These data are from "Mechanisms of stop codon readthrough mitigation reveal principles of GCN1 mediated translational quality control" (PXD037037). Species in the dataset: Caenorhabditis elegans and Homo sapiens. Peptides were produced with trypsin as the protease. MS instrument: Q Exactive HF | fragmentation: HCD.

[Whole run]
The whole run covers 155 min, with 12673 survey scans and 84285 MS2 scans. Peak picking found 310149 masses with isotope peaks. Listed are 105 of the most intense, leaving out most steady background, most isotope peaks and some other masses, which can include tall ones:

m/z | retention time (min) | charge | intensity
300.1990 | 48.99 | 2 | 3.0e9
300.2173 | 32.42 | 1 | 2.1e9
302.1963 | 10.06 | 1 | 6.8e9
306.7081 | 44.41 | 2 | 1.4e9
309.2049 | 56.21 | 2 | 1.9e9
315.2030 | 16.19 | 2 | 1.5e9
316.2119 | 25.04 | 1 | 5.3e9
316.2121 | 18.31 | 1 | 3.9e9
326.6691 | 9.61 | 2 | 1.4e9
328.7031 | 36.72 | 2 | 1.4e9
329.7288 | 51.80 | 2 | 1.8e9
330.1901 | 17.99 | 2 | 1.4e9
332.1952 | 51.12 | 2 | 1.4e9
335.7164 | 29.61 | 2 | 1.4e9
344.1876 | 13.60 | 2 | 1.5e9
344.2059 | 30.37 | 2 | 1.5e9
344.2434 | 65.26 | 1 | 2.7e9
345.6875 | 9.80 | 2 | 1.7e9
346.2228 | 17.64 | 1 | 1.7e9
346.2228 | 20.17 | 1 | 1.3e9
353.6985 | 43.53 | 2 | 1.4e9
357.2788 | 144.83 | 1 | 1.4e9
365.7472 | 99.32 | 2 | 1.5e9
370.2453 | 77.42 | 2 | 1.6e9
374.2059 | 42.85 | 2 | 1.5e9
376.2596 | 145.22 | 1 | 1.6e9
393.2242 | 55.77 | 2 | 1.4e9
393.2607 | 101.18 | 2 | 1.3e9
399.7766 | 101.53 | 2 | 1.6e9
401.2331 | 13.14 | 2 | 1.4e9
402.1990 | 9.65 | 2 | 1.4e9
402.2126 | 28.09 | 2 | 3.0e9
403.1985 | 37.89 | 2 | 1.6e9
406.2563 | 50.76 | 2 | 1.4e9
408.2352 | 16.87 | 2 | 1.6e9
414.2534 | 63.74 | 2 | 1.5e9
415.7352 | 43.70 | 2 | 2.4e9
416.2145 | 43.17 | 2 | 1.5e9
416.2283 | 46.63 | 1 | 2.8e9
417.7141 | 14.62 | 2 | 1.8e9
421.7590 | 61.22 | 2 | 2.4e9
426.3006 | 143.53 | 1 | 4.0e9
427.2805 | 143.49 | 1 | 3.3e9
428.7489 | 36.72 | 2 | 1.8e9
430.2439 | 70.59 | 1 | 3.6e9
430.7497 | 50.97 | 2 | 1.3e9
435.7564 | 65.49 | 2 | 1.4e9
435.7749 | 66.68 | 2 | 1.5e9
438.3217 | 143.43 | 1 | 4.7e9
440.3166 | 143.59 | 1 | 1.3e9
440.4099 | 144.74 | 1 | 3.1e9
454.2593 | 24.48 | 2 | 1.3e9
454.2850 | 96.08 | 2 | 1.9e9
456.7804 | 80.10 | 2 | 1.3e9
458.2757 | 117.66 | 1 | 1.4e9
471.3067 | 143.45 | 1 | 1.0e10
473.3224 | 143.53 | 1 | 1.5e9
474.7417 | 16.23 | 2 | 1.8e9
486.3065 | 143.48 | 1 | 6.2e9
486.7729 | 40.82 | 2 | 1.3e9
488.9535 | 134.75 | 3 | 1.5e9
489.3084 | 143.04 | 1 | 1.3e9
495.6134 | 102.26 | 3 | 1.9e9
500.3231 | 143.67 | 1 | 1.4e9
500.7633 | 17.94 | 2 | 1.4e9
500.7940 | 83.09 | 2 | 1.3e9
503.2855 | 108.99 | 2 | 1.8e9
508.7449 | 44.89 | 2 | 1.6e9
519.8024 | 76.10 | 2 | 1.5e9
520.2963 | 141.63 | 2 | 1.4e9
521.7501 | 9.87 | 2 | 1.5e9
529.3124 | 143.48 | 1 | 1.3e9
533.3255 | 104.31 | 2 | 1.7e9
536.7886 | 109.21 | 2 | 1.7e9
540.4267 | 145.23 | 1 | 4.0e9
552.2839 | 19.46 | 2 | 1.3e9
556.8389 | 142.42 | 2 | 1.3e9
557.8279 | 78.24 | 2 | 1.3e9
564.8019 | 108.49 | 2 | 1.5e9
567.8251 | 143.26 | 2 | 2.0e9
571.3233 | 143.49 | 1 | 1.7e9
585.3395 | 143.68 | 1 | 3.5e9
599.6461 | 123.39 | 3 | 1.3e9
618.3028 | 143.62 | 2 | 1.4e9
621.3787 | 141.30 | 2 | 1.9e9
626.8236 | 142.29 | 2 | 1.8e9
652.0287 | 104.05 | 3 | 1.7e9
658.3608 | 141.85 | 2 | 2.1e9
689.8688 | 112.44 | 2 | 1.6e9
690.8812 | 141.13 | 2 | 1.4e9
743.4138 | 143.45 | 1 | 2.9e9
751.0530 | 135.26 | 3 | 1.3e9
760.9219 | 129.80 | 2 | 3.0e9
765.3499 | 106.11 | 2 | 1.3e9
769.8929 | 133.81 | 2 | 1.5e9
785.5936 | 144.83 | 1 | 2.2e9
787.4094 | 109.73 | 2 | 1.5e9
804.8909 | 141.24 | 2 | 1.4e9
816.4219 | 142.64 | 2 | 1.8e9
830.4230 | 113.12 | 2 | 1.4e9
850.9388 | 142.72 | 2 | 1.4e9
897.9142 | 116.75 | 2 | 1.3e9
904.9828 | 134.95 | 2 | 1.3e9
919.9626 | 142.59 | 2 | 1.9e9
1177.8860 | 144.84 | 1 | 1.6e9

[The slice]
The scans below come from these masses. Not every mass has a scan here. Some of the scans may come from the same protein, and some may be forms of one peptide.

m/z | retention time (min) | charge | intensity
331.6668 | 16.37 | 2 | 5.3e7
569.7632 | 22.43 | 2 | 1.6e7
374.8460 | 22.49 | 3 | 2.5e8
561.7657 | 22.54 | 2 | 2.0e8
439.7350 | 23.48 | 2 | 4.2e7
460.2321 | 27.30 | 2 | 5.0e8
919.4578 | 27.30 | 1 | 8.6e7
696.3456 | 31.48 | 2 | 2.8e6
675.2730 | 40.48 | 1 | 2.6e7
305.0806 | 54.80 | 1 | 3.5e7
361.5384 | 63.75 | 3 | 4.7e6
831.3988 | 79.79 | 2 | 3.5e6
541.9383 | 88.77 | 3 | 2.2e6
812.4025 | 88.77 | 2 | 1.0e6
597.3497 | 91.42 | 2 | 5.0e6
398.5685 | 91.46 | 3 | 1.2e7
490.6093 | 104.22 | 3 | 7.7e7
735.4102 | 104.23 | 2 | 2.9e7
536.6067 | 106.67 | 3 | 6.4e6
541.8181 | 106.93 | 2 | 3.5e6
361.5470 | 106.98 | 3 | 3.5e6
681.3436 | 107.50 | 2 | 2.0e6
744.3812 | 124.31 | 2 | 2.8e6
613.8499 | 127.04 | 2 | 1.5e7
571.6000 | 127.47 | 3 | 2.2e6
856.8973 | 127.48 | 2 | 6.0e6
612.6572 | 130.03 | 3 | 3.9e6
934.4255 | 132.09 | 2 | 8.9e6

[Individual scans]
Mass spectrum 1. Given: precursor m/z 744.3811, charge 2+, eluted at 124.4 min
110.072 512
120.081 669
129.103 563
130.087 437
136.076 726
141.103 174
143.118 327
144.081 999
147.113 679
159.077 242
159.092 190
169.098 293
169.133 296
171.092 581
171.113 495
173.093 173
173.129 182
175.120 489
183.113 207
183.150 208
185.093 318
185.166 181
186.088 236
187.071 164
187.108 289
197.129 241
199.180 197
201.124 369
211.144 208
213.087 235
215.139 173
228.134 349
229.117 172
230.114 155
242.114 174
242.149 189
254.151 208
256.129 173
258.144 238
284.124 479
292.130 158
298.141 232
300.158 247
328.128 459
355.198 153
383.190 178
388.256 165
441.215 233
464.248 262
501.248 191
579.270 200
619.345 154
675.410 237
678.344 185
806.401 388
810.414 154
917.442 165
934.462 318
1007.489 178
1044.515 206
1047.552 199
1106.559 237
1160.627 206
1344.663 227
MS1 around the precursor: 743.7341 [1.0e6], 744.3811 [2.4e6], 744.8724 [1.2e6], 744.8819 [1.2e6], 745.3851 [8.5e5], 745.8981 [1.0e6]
Putative peptide: LGTTASFYQMLQK, 90%
Source protein: sphinganine-1-phosphate aldolase (spl-3, Q966E7)
Fragment ions: 136.076: immonium Y; 147.113: y(1)+; 120.081: immonium F; 129.103: y(1)-H2O+; 171.113: b(2)+; 130.087: y(1)-NH3+; 143.118: a(2)+; 258.144: y(2)-NH3+; 254.151: b(3)-H2O+; 1044.515: y(8)+; 501.248: int QMLQ; 678.344: b(7)+; 388.256: y(3)+; 810.414: y(6)+; 355.198: b(4)-H2O+

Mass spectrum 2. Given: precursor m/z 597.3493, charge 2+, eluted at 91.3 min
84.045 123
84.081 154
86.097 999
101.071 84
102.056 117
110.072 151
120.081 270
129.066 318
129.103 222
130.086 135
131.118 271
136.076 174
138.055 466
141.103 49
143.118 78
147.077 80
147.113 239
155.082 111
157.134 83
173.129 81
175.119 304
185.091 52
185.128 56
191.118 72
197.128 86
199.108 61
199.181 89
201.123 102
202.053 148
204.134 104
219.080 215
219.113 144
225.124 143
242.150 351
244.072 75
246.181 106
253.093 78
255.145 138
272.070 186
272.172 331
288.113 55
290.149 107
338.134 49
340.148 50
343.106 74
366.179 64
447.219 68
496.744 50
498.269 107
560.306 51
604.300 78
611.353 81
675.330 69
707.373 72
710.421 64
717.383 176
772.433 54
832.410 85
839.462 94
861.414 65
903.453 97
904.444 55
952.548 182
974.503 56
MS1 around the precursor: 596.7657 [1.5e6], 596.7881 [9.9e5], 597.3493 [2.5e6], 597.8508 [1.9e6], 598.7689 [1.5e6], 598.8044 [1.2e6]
Putative peptide: LQLEVLHDVK, 99%
Source protein: GDP-Man:Man(3)GlcNAc(2)-PP-Dol alpha-1,2-mannosyltransferase (algn-11, P53993)
Fragment ions: 86.097: immonium L/I; 242.150: b(2)+; 147.113: y(1)+; 129.103: y(1)-H2O+; 952.548: y(8)+; 84.081: immonium K-NH3; 110.072: immonium H; 225.124: b(2)-NH3+; 130.086: y(1)-NH3+; 84.045: immonium E-H2O; 102.056: immonium E; 498.269: y(4)+; 246.181: y(2)+; 839.462: y(7)+; 101.071: immonium Q; 611.353: y(5)+; 710.421: y(6)+; 366.179: int LHD

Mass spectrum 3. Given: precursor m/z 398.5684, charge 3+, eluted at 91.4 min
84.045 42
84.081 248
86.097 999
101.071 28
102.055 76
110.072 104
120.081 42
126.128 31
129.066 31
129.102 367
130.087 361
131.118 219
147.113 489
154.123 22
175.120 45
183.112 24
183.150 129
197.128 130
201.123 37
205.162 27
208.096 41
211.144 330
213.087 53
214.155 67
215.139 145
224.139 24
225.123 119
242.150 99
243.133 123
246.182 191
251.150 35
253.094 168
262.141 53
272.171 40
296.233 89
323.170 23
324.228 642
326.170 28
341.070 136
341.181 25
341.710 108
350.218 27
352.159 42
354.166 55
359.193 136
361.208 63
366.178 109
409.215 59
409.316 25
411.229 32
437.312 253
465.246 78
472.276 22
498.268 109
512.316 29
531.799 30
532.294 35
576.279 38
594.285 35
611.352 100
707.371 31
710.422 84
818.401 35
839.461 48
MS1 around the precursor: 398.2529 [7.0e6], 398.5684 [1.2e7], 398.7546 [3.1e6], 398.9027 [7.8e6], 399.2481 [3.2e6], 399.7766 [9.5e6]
The same neutral mass as scan 2, at another charge and at about the same time. Shared peaks include that scan's b(2)+, y(1)+, y(2)+, y(4)+, y(5)+, y(6)+ and y(7)+.
Putative peptide: LQLEVLHDVK, 99%
Source protein: GDP-Man:Man(3)GlcNAc(2)-PP-Dol alpha-1,2-mannosyltransferase (algn-11, P53993)
Fragment ions: 86.097: immonium L/I; 147.113: y(1)+; 129.102: y(1)-H2O+; 130.087: y(1)-NH3+; 84.081: immonium K-NH3; 246.182: y(2)+; 225.123: b(2)-NH3+; 366.178: int LHD; 498.268: y(4)+; 110.072: immonium H; 611.352: y(5)+; 242.150: b(2)+; 710.422: y(6)+; 465.246: int VLHD; 102.055: immonium E; 214.155: a(2)+; 361.208: y(3)+; 839.461: y(7)+; 352.159: int HDV; 84.045: immonium E-H2O; 532.294: y(9)-NH3++; 411.229: y(7)-H2O++; 531.799: y(9)-H2O++; 101.071: immonium Q; 350.218: int VLH; 224.139: b(2)-H2O+

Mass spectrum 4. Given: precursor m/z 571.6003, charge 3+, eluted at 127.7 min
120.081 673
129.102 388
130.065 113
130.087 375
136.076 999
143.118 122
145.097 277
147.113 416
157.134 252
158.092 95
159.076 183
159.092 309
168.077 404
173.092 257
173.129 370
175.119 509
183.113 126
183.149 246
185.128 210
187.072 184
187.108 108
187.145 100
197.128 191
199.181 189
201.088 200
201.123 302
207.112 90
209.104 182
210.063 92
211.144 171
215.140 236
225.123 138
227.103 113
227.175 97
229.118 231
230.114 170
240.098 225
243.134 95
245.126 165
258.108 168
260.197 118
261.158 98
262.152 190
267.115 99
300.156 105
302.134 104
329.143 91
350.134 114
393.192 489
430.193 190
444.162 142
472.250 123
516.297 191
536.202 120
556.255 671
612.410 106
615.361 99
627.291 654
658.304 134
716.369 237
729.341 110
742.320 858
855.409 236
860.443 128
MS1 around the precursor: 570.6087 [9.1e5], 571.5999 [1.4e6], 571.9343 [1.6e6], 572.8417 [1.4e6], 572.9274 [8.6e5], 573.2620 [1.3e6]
Putative peptide: TAEQLDAELDAYMSR, 99%
Source protein: Chromatin target of PRMT1 protein C-terminal domain-containing protein (aly-2, O62183)
Fragment ions: 136.076: immonium Y; 742.320: y(6)+; 556.255: y(4)+; 627.291: y(5)+; 175.119: y(1)+; 393.192: y(3)+; 145.097: a(2)+; 173.092: b(2)+; 855.409: y(7)+; 430.193: b(4)+; 262.152: y(2)+; 245.126: y(2)-NH3+; 658.304: b(6)+; 350.134: int DAY; 729.341: b(7)+; 300.156: int LDA; 302.134: b(3)+; 158.092: y(1)-NH3+; 329.143: int AEQ

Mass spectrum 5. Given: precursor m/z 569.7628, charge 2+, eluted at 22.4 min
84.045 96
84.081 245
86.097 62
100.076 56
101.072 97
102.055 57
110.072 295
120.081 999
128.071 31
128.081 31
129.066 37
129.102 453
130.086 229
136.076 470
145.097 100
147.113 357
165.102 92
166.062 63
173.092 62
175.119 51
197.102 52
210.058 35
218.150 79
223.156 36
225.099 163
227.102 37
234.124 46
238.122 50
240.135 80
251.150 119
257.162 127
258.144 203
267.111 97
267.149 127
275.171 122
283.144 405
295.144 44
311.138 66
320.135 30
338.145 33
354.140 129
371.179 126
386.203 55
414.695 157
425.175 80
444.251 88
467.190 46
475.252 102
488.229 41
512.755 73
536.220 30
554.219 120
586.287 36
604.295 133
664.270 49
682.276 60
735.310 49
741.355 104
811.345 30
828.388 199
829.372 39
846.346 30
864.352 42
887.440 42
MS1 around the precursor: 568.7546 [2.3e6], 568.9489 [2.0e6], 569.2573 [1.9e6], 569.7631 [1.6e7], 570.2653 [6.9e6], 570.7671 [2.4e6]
Putative peptide: no confident match

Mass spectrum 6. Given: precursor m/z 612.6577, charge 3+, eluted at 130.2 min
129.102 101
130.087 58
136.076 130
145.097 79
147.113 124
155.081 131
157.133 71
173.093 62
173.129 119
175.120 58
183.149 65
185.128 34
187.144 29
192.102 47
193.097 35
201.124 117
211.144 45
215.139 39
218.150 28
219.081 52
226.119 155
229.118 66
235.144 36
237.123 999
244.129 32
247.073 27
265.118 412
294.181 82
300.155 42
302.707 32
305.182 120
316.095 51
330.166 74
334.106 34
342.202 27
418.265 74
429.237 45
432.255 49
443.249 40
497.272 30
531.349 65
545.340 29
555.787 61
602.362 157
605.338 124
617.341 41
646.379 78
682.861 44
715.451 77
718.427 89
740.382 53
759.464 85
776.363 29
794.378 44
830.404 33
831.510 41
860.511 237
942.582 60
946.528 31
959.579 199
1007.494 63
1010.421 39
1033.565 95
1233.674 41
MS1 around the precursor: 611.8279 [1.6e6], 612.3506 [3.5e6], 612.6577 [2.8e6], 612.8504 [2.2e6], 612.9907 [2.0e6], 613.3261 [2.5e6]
Putative peptide: ATAIDMSLSDIISTNRK, 99%
Source protein: Chromatin target of PRMT1 protein C-terminal domain-containing protein (aly-2, O62183)
Fragment ions: 226.119: b(3)-H2O+; 155.081: b(2)-H2O+; 147.113: y(1)+; 605.338: y(5)+; 129.102: y(1)-H2O+; 1033.565: y(9)+; 718.427: y(6)+; 145.097: a(2)+; 173.093: b(2)+; 130.087: y(1)-NH3+; 740.382: y(13)++; 316.095: int DMS-H2O; 429.237: int LSDI; 682.861: y(12)++; 300.155: int AID; 1233.674: y(11)+; 831.510: y(7)+; 617.341: y(11)++; 334.106: int DMS; 244.129: b(3)+; 946.528: y(8)+; 342.202: int DII

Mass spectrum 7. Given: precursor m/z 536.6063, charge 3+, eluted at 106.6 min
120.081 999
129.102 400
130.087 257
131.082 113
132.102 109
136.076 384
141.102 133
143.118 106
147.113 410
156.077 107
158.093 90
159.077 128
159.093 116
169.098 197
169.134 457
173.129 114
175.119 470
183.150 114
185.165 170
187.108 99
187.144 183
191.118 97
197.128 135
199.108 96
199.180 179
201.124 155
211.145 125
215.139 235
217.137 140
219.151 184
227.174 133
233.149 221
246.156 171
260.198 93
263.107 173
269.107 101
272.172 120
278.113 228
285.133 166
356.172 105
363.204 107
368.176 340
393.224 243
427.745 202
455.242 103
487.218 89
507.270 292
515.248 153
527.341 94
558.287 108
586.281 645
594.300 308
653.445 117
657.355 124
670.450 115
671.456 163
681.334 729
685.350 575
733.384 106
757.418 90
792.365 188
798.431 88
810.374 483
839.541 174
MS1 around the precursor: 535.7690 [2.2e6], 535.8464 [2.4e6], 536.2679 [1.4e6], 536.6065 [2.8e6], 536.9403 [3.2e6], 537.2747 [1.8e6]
Putative peptide: VMHFAVIESSNFAR, 99%
Source protein: Chromatin target of PRMT1 protein C-terminal domain-containing protein (aly-2, O62183)
Fragment ions: 120.081: immonium F; 681.334: y(6)+; 586.281: b(5)+; 685.350: b(6)+; 810.374: y(7)+; 175.119: y(1)+; 368.176: b(3)+; 594.300: y(5)+; 507.270: y(4)+; 393.224: y(3)+; 792.365: y(7)-H2O+; 246.156: y(2)+; 285.133: int HF; 515.248: b(4)+; 657.355: a(6)+; 558.287: a(5)+; 356.172: int HFA; 455.242: b(8)-H2O++; 269.107: int MH; 158.093: y(1)-NH3+; 798.431: b(7)+

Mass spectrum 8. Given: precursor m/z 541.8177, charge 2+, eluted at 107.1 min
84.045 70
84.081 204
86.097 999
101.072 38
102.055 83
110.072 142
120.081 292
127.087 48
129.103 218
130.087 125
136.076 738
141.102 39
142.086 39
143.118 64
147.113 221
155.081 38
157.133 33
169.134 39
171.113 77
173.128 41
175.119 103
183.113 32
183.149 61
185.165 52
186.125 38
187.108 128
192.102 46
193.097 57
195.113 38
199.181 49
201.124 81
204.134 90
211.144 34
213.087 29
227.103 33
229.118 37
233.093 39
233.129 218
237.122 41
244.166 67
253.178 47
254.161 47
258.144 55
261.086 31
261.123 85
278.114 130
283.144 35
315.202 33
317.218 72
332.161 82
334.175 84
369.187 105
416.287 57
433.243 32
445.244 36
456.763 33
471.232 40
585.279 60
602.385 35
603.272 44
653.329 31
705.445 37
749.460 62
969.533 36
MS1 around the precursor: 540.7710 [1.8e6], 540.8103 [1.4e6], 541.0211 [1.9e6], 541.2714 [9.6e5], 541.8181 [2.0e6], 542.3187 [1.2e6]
Putative peptide: LGYFK[Carboxymethyl]VLGK, 75%
Source protein: Large ribosomal subunit protein uL15 (rpl-27a, Q9BKU5), if the peptide is right
Fragment ions: 86.097: immonium L/I; 136.076: immonium Y; 120.081: immonium F; 147.113: y(1)+; 129.103: y(1)-H2O+; 84.081: immonium K-NH3; 187.108: y(2)-NH3+; 130.087: y(1)-NH3+; 204.134: y(2)+; 334.175: b(3)+; 171.113: b(2)+; 317.218: y(3)+; 143.118: a(2)+; 749.460: y(6)+; 416.287: y(4)+; 186.125: y(2)-H2O+; 969.533: y(8)+; 602.385: y(5)+; 456.763: y(7)++; 433.243: int FK[Carboxymethyl]V

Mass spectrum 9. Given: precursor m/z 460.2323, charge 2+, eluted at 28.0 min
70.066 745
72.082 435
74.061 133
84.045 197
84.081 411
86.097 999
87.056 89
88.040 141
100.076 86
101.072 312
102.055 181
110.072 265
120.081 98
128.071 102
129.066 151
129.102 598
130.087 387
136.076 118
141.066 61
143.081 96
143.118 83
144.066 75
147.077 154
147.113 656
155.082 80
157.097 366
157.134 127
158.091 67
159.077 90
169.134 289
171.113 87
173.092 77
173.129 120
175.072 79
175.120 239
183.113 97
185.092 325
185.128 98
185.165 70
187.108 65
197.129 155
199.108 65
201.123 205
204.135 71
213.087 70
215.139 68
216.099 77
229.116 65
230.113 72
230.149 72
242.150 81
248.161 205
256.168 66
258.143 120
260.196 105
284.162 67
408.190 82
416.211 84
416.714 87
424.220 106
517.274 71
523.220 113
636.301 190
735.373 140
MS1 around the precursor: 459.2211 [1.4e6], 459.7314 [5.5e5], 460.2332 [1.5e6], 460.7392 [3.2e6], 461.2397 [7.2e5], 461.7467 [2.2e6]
Putative peptide: SPVIDC[Carbamidomethyl]TK, 99%
Source protein: Large ribosomal subunit protein uL15 (rpl-27a, Q9BKU5)
Fragment ions: 86.097: immonium L/I; 70.066: immonium P; 147.113: y(1)+; 129.102: y(1)-H2O+; 72.082: immonium V; 84.081: immonium K-NH3; 130.087: y(1)-NH3+; 157.097: a(2)+; 185.092: b(2)+; 169.134: int PV-CO; 248.161: y(2)+; 636.301: y(5)+; 197.129: int PV; 88.040: immonium D; 735.373: y(6)+; 74.061: immonium T; 523.220: y(4)+; 416.714: y(7)++; 408.190: y(3)+; 230.149: y(2)-H2O+; 284.162: b(3)+; 256.168: a(3)+

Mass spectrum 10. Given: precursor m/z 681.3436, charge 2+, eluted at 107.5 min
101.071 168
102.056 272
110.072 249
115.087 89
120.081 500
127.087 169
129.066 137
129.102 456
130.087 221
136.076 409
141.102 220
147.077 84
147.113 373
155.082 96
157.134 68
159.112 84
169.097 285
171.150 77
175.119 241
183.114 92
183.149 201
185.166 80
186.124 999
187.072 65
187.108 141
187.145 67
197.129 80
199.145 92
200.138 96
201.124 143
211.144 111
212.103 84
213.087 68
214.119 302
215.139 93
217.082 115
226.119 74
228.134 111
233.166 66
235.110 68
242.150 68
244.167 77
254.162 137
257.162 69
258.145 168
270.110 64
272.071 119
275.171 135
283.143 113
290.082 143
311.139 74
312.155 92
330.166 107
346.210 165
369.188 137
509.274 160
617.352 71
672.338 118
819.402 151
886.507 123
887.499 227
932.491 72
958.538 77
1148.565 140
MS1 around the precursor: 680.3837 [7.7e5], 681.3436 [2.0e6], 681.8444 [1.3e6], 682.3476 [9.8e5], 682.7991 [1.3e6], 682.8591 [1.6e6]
Putative peptide: NVSEIFYYAQK, 99%
Source protein: Mitochondrial Rho GTPase 1 (miro-1, Q94263)
Fragment ions: 186.124: a(2)+; 120.081: immonium F; 129.102: y(1)-H2O+; 136.076: immonium Y; 147.113: y(1)+; 214.119: b(2)+; 102.056: immonium E; 130.087: y(1)-NH3+; 101.071: immonium Q; 258.145: y(2)-NH3+; 346.210: y(3)+; 509.274: y(4)+; 819.402: y(6)+; 1148.565: y(9)+; 275.171: y(2)+; 672.338: y(5)+; 283.143: b(3)-H2O+; 330.166: int SEI; 312.155: int SEI-H2O; 932.491: y(7)+; 257.162: y(2)-H2O+

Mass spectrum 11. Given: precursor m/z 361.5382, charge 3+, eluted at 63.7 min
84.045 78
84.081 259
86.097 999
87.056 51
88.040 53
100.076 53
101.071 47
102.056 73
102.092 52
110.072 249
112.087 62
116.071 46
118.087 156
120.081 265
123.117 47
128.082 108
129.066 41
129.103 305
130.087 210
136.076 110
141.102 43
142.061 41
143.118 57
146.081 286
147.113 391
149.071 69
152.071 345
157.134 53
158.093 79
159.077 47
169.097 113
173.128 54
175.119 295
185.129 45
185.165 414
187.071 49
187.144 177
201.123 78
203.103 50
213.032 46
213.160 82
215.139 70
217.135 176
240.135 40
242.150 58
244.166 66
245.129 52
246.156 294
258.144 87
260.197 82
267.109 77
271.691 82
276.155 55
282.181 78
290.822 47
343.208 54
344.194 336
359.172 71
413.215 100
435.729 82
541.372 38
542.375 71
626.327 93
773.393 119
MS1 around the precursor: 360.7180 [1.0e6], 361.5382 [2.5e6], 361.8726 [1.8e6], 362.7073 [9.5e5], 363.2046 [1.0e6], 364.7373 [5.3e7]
Putative peptide: VLPFNVHEK, 99%
Source protein: Hypoxia up-regulated protein 1 (CELE_T14G8.3, Q22515)
Fragment ions: 86.097: immonium L/I; 185.165: a(2)+; 147.113: y(1)+; 129.103: y(1)-H2O+; 120.081: immonium F; 84.081: immonium K-NH3; 110.072: immonium H; 130.087: y(1)-NH3+; 773.393: y(6)+; 413.215: y(3)+; 626.327: y(5)+; 258.144: y(2)-H2O+; 213.160: b(2)+; 435.729: y(7)++; 84.045: immonium E-H2O; 102.056: immonium E; 359.172: int PFN; 276.155: y(2)+; 87.056: immonium N; 290.822: y(7)+++

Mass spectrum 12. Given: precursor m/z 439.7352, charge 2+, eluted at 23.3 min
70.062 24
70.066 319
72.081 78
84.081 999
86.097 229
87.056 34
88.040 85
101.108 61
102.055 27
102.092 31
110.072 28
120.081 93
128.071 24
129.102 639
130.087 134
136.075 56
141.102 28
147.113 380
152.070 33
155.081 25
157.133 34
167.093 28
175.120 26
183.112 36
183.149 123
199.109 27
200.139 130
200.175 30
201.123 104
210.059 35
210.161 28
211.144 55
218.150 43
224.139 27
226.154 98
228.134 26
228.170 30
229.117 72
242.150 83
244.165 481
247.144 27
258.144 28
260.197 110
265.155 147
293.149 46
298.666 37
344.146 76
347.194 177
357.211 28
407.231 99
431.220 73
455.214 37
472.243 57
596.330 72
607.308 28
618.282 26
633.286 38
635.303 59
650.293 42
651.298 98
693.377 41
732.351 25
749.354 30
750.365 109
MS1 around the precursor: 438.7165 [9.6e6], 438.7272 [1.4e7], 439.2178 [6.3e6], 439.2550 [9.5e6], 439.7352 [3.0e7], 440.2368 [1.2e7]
Putative peptide: KVDEIM[Oxidation]K, 55% / KEVDM[Oxidation]LK, 5%
The fragments do not clearly separate these candidates.
Fragment ions for the first candidate: 84.081: immonium K-NH3; 129.102: y(1)-H2O+; 147.113: y(1)+; 86.097: immonium L/I; 130.087: y(1)-NH3+; 750.365: y(6)+; 407.231: y(3)+; 651.298: y(5)+; 88.040: immonium D; 72.081: immonium V; 344.146: int VDE; 431.220: precursor-NH3++; 101.108: a(1)+; 472.243: b(4)+; 211.144: b(2)-NH3+; 633.286: y(5)-H2O+; 455.214: b(4)-NH3+; 228.170: b(2)+; 200.175: a(2)+; 210.161: b(2)-H2O+; 102.055: immonium E; 732.351: b(6)+

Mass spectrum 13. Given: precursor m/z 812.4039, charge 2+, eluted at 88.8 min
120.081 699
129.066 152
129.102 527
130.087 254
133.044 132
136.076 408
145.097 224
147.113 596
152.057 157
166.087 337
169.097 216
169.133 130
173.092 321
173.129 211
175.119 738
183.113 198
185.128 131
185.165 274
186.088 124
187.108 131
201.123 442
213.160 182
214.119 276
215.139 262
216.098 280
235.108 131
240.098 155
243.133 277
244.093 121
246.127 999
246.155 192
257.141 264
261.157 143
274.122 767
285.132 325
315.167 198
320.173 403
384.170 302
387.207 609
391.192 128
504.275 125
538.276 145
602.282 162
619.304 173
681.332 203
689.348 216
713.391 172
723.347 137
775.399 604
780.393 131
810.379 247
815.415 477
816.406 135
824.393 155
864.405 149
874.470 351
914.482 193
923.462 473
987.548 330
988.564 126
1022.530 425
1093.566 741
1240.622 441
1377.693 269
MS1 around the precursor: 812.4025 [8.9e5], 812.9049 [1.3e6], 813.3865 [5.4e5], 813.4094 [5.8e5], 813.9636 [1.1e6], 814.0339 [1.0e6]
Compared with scan 7, this peptide measures about 16.00 Da heavier. Recurring here: scan 7's y(1)+, y(2)+, y(6)+ and y(7)+. Shifted by that mass: scan 7's b(3)+ to 384.170, b(5)+ to 602.282.
Putative peptide: VM[Oxidation]HFAVIESSNFAR, 99%
Source protein: Chromatin target of PRMT1 protein C-terminal domain-containing protein (aly-2, O62183)
Fragment ions: 1093.566: y(10)+; 175.119: y(1)+; 120.081: immonium F; 923.462: y(8)+; 1240.622: y(11)+; 1022.530: y(9)+; 320.173: b(3)-CH4SO+; 384.170: b(3)+; 1377.693: y(12)+; 810.379: y(7)+; 689.348: y(12)++; 681.332: y(6)+; 183.113: b(2)-CH4SO+; 246.155: y(2)+; 602.282: b(5)+; 538.276: y(10)-H2O++

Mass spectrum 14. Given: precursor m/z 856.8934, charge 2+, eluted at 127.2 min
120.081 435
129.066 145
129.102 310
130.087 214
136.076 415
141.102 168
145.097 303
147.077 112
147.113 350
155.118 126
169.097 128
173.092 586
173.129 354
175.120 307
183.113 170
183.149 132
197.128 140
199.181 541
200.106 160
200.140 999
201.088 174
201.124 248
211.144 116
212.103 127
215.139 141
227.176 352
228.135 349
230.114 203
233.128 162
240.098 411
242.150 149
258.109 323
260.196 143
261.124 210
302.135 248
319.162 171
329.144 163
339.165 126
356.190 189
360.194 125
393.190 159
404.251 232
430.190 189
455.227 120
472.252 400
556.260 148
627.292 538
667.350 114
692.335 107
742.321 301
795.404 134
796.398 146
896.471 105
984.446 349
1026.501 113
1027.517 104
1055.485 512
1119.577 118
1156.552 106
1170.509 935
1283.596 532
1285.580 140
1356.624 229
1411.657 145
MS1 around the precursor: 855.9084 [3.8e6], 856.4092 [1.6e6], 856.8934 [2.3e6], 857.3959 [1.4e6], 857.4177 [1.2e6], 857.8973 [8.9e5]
Same neutral mass as scan 4, at another charge. Recurring here: that scan's b(2)+, b(3)+, b(4)+, y(1)+, y(3)+, y(4)+, y(5)+ and y(6)+.
Putative peptide: TAEQLDAELDAYMSR, 99%
Source protein: Chromatin target of PRMT1 protein C-terminal domain-containing protein (aly-2, O62183)
Fragment ions: 1170.509: y(10)+; 173.092: b(2)+; 627.292: y(5)+; 1283.596: y(11)+; 1055.485: y(9)+; 136.076: immonium Y; 984.446: y(8)+; 175.120: y(1)+; 145.097: a(2)+; 742.321: y(6)+; 302.135: b(3)+; 430.190: b(4)+; 329.144: int AEQ; 393.190: y(3)+; 556.260: y(4)+; 1411.657: y(12)+

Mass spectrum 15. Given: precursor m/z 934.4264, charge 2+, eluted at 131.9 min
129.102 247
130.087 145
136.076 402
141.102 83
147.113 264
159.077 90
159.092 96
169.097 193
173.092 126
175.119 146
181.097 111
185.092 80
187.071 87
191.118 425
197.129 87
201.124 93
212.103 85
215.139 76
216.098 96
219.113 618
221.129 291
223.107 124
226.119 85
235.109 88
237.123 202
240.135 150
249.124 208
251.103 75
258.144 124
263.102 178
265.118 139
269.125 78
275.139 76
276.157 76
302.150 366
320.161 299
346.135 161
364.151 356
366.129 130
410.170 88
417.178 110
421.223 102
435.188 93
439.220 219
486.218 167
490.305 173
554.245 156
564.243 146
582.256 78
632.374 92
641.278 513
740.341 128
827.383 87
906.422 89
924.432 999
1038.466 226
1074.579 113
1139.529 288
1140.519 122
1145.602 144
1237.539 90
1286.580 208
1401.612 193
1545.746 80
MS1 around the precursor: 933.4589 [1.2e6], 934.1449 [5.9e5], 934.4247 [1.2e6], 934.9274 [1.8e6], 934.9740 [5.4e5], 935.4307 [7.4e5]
Putative peptide: FATFDFTNPSVSDYEK, 99%
Source protein: Putative steroid dehydrogenase 1 (stdh-1, Q17703)
Fragment ions: 924.432: y(8)+; 219.113: b(2)+; 641.278: y(5)+; 191.118: a(2)+; 136.076: immonium Y; 302.150: b(3)-H2O+; 364.151: int TFD; 320.161: b(3)+; 221.129: int TF-CO; 1139.529: y(10)+; 147.113: y(1)+; 129.102: y(1)-H2O+; 1038.466: y(9)+; 439.220: y(3)+; 1286.580: y(11)+; 249.124: int TF; 1401.612: y(12)+; 263.102: int FD; 486.218: int PSVSD; 554.245: y(4)+; 564.243: b(5)-H2O+; 130.087: y(1)-NH3+; 366.129: int SDY; 740.341: y(6)+; 173.092: int AT; 258.144: y(2)-H2O+; 216.098: int TN; 435.188: int ATFD; 906.422: y(8)-H2O+; 235.109: int FD-CO; 410.170: int FDF; 827.383: y(7)+; 212.103: int NP; 185.092: int PS; 582.256: b(5)+; 276.157: y(2)+

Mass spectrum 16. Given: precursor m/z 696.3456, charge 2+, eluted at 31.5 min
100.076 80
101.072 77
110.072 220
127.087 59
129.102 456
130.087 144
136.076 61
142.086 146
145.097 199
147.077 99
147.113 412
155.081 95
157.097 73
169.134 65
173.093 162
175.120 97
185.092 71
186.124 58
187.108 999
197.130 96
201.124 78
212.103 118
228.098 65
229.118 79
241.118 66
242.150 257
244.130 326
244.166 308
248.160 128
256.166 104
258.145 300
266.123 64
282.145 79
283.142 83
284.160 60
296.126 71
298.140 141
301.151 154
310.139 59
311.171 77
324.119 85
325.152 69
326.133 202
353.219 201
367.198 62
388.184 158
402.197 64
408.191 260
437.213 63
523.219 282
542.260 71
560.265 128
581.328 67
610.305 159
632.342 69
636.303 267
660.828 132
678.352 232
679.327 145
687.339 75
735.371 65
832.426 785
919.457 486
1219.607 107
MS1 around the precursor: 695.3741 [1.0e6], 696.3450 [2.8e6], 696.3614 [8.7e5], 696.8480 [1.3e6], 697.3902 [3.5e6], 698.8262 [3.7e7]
Against scan 9, this peptide measures about 472.23 Da heavier. Shared peaks include that scan's y(1)+, y(2)+, y(3)+, y(4)+, y(5)+ and y(6)+.
Putative peptide: ATGGK[Carboxymethyl]SPVIDC[Carbamidomethyl]TK, 75%
Source protein: Large ribosomal subunit protein uL15 (rpl-27a, Q9BKU5), if the peptide is right
Fragment ions: 832.426: y(7)+; 919.457: y(8)+; 129.102: y(1)-H2O+; 147.113: y(1)+; 523.219: y(4)+; 636.303: y(5)+; 408.191: y(3)+; 145.097: a(2)+; 173.093: b(2)+; 610.305: y(11)++; 388.184: int GGK[Carboxymethyl]S; 301.151: int GGK[Carboxymethyl]; 130.087: y(1)-NH3+; 660.828: y(12)++; 248.160: y(2)+; 560.265: b(6)+; 212.103: b(3)-H2O+; 1219.607: y(11)+; 155.081: b(2)-H2O+; 687.339: precursor-H2O++; 542.260: b(6)-H2O+; 735.371: y(6)+; 402.197: int TGGK[Carboxymethyl]; 284.160: int SPV

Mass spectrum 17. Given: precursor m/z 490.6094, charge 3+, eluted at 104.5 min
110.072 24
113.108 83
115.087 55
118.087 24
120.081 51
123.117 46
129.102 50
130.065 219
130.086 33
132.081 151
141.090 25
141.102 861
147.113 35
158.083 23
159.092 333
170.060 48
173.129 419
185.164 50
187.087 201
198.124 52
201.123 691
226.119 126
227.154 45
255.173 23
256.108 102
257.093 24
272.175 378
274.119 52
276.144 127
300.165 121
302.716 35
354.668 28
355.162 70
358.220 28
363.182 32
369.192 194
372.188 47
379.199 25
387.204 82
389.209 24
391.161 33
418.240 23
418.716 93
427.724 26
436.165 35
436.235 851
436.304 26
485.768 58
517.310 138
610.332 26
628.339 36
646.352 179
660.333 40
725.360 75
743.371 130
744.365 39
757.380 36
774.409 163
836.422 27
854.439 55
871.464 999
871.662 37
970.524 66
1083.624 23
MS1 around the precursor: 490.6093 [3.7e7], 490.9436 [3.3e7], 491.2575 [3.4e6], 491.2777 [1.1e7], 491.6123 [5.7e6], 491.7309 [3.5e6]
Putative peptide: LWSLVPQEVRDK, 99%
Source protein: Large ribosomal subunit protein uL15 (rpl-27a, Q9BKU5)
Fragment ions: 871.464: y(7)+; 436.235: y(7)++; 201.123: int SL; 173.129: int SL-CO; 272.175: a(2)+; 159.092: immonium W; 369.192: b(3)-H2O+; 646.352: y(5)+; 774.409: y(6)+; 517.310: y(4)+; 226.119: int PQ; 256.108: int WS-H2O; 387.204: b(3)+; 725.360: int PQEVRD; 355.162: int PQE; 970.524: y(8)+; 485.768: y(8)++; 854.439: y(7)-NH3+; 274.119: int WS; 198.124: int PQ-CO; 129.102: y(1)-H2O+; 628.339: y(5)-H2O+; 757.380: y(6)-NH3+; 147.113: y(1)+; 130.086: y(1)-NH3+; 427.724: y(7)-NH3++; 610.332: int PQEVR; 379.199: y(6)-NH3++; 1083.624: y(9)+; 418.240: y(3)+

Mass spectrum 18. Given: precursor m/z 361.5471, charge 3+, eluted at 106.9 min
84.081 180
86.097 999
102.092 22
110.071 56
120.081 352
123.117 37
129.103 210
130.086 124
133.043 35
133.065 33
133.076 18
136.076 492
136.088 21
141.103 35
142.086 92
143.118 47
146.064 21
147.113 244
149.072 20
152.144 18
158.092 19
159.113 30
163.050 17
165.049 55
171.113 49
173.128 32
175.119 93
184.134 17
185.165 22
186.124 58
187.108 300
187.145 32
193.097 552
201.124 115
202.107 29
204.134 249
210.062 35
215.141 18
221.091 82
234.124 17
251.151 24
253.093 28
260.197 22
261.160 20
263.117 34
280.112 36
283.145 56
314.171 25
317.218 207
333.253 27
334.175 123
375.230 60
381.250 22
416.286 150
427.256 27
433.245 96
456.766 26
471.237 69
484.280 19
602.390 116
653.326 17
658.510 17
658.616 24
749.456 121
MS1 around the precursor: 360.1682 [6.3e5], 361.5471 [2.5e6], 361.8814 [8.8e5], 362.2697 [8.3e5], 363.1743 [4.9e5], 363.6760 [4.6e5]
Putative peptide: LGYFK[Carboxymethyl]VLGK, 75%
Source protein: Large ribosomal subunit protein uL15 (rpl-27a, Q9BKU5), if the peptide is right
Fragment ions: 86.097: immonium L/I; 193.097: int GY-CO; 136.076: immonium Y; 120.081: immonium F; 187.108: y(2)-NH3+; 204.134: y(2)+; 147.113: y(1)+; 129.103: y(1)-H2O+; 317.218: y(3)+; 84.081: immonium K-NH3; 416.286: y(4)+; 130.086: y(1)-NH3+; 334.175: b(3)+; 749.456: y(6)+; 602.390: y(5)+; 433.245: int FK[Carboxymethyl]V; 221.091: int GY; 375.230: y(6)++; 186.124: y(2)-H2O+; 171.113: b(2)+; 143.118: a(2)+; 159.113: y(3)++; 456.766: y(7)++

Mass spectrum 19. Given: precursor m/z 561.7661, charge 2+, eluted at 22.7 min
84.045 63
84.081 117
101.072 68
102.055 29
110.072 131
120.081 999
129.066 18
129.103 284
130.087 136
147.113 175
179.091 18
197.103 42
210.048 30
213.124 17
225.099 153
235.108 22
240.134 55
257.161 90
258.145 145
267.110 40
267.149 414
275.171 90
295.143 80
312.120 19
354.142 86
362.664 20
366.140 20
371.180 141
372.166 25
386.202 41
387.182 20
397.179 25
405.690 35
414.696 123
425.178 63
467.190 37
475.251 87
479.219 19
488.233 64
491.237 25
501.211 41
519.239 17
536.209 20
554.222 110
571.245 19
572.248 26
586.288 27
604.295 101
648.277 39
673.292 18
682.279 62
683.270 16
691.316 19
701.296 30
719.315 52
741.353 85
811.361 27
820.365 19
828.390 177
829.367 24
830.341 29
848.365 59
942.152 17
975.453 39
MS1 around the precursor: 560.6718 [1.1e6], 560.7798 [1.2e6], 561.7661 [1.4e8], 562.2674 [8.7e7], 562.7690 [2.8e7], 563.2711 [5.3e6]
Putative peptide: FFSHEAEQK, 99%
Source protein: Large ribosomal subunit protein uL15 (rpl-27a, Q9BKU5)
Fragment ions: 120.081: immonium F; 267.149: a(2)+; 129.103: y(1)-H2O+; 828.390: y(7)+; 147.113: y(1)+; 225.099: int SH; 258.145: y(2)-NH3+; 371.180: y(6)++; 130.087: y(1)-NH3+; 110.072: immonium H; 414.696: y(7)++; 84.081: immonium K-NH3; 604.295: y(5)+; 257.161: y(2)-H2O+; 275.171: y(2)+; 475.251: y(4)+; 354.142: int SHE; 741.353: y(6)+; 295.143: b(2)+; 101.072: immonium Q; 488.233: y(8)++; 425.178: int SHEA; 84.045: immonium E-H2O; 848.365: b(7)+; 719.315: b(6)+; 197.103: int SH-CO; 386.202: y(3)-H2O+; 501.211: int FSHE; 267.110: int HE; 975.453: y(8)+; 648.277: b(5)+; 467.190: int HEAE; 405.690: y(7)-H2O++; 830.341: b(7)-H2O+; 102.055: immonium E; 811.361: y(7)-NH3+; 586.288: y(5)-H2O+; 491.237: a(4)+; 372.166: int FSH; 235.108: int FS; 362.664: y(6)-NH3++; 820.365: a(7)+; 691.316: a(6)+; 519.239: b(4)+

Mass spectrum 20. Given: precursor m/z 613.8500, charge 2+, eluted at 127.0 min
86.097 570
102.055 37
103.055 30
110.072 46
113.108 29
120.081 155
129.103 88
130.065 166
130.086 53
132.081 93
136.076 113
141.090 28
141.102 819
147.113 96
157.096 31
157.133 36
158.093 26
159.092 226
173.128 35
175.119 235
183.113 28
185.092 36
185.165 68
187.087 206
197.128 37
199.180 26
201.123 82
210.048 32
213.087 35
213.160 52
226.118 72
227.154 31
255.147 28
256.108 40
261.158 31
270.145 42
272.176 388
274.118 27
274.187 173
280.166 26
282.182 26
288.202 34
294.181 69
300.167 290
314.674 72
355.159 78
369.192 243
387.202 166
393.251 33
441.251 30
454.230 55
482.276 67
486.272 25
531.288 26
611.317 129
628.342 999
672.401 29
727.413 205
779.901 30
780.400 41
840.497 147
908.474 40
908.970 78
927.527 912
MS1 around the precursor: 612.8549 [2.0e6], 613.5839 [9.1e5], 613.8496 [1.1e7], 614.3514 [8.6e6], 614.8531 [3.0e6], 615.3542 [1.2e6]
Compared with scan 17, this peptide measures about 243.12 Da lighter. Recurring here: that scan's b(3)+. Moved by the same mass, divided by the ion's charge: scan 17's y(3)+ to 175.119 (y(1)+ here), y(4)+ to 274.187 (y(2)+ here), y(6)+ to 531.288 (y(4)+ here), y(7)+ to 628.342 (y(5)+ here), y(7)++ to 314.674 (y(5)++ here).
Putative peptide: LWSLVPQEVR, 99%
Source protein: Large ribosomal subunit protein uL15 (rpl-27a, Q9BKU5)
Fragment ions: 628.342: y(5)+; 927.527: y(8)+; 86.097: immonium L/I; 272.176: a(2)+; 300.167: b(2)+; 369.192: b(3)-H2O+; 175.119: y(1)+; 159.092: immonium W; 727.413: y(6)+; 274.187: y(2)+; 387.202: b(3)+; 840.497: y(7)+; 611.317: y(5)-NH3+; 201.123: int SL; 355.159: int PQE; 314.674: y(5)++; 226.118: int PQ; 185.165: int LV-CO; 482.276: b(4)-H2O+; 454.230: int VPQE; 213.160: int LV; 256.108: int WS-H2O; 197.128: int VP; 102.055: immonium E; 173.128: int SL-CO; 183.113: int SL-H2O; 274.118: int WS; 158.093: y(1)-NH3+; 531.288: y(4)+; 486.272: int WSLV

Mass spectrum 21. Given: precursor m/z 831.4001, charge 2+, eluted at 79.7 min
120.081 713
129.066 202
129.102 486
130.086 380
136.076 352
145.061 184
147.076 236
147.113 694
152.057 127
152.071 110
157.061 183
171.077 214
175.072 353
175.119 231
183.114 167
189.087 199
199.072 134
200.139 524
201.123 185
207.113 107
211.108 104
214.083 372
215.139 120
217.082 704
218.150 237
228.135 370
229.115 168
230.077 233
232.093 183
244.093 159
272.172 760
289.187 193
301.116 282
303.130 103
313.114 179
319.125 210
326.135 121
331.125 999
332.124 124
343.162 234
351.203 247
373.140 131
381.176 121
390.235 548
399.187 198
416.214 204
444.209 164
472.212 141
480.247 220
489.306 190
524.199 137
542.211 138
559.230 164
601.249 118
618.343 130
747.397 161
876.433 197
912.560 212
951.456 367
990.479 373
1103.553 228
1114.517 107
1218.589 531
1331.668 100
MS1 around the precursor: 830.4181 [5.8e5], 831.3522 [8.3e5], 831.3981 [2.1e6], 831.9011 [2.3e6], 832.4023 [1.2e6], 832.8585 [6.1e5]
Putative peptide: TDNIDLNEEEVTAAK, 99%
Source protein: Hypoxia up-regulated protein 1 (CELE_T14G8.3, Q22515)
Fragment ions: 331.125: b(3)+; 217.082: b(2)+; 147.113: y(1)+; 390.235: y(4)+; 1218.589: y(11)+; 200.139: y(2)-H2O+; 129.102: y(1)-H2O+; 130.086: y(1)-NH3+; 990.479: y(9)+; 228.135: int NI; 218.150: y(2)+; 343.162: int DNI; 230.077: int DN; 1103.553: y(10)+; 416.214: a(4)+; 189.087: a(2)+; 876.433: y(8)+; 289.187: y(3)+; 489.306: y(5)+; 201.123: y(2)-NH3+; 313.114: b(3)-H2O+; 444.209: b(4)+; 559.230: b(5)+; 747.397: y(7)+; 244.093: int NE; 542.211: b(5)-NH3+; 199.072: b(2)-H2O+; 618.343: y(6)+; 303.130: a(3)+; 1331.668: y(12)+

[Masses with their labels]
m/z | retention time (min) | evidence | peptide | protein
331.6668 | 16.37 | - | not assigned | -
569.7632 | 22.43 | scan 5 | not assigned | -
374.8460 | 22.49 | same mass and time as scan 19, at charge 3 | FFSHEAEQK | rpl-27a
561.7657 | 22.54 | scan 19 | FFSHEAEQK | rpl-27a
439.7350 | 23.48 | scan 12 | KVDEIM[Oxidation]K (uncertain) | -
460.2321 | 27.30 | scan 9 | SPVIDC[Carbamidomethyl]TK | rpl-27a
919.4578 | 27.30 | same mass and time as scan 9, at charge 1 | SPVIDC[Carbamidomethyl]TK | rpl-27a
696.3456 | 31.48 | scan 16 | ATGGK[Carboxymethyl]SPVIDC[Carbamidomethyl]TK (uncertain) | rpl-27a, if the peptide is right
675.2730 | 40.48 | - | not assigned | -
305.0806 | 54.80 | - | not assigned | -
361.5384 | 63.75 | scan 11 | VLPFNVHEK | Hypoxia up-regulated protein 1 (Q22515)
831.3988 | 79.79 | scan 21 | TDNIDLNEEEVTAAK | Hypoxia up-regulated protein 1 (Q22515)
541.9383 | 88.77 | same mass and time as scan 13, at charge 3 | VM[Oxidation]HFAVIESSNFAR | aly-2
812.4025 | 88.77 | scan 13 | VM[Oxidation]HFAVIESSNFAR | aly-2
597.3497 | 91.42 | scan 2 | LQLEVLHDVK | algn-11
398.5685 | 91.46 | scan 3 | LQLEVLHDVK | algn-11
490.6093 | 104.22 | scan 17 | LWSLVPQEVRDK | rpl-27a
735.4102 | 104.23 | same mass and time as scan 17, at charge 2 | LWSLVPQEVRDK | rpl-27a
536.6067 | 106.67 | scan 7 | VMHFAVIESSNFAR | aly-2
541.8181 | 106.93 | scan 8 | LGYFK[Carboxymethyl]VLGK (uncertain) | rpl-27a, if the peptide is right
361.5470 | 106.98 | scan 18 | LGYFK[Carboxymethyl]VLGK (uncertain) | rpl-27a, if the peptide is right
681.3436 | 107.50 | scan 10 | NVSEIFYYAQK | miro-1
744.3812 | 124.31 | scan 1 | LGTTASFYQMLQK | spl-3
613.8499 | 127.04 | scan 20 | LWSLVPQEVR | rpl-27a
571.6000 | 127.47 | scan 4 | TAEQLDAELDAYMSR | aly-2
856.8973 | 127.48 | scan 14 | TAEQLDAELDAYMSR | aly-2
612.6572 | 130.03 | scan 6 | ATAIDMSLSDIISTNRK | aly-2
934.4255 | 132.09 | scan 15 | FATFDFTNPSVSDYEK | stdh-1

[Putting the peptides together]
- Scans 4, 6, 7, 13 and 14: 3 peptides of Chromatin target of PRMT1 protein C-terminal domain-containing protein (aly-2, O62183). These scans cover residues 4-20, 147-160 and 211-225 of its 227 residues.
- Scans 9, 17, 19 and 20: 4 peptides of Large ribosomal subunit protein uL15 (rpl-27a, Q9BKU5). These scans cover residues 78-89, 95-102 and 125-133 of its 145 residues. Scans 8, 16 and 18 may belong here too.
- Scans 11 and 21: 2 peptides of Hypoxia up-regulated protein 1 (CELE_T14G8.3, Q22515). These scans cover residues 424-432 and 636-650 of its 921 residues.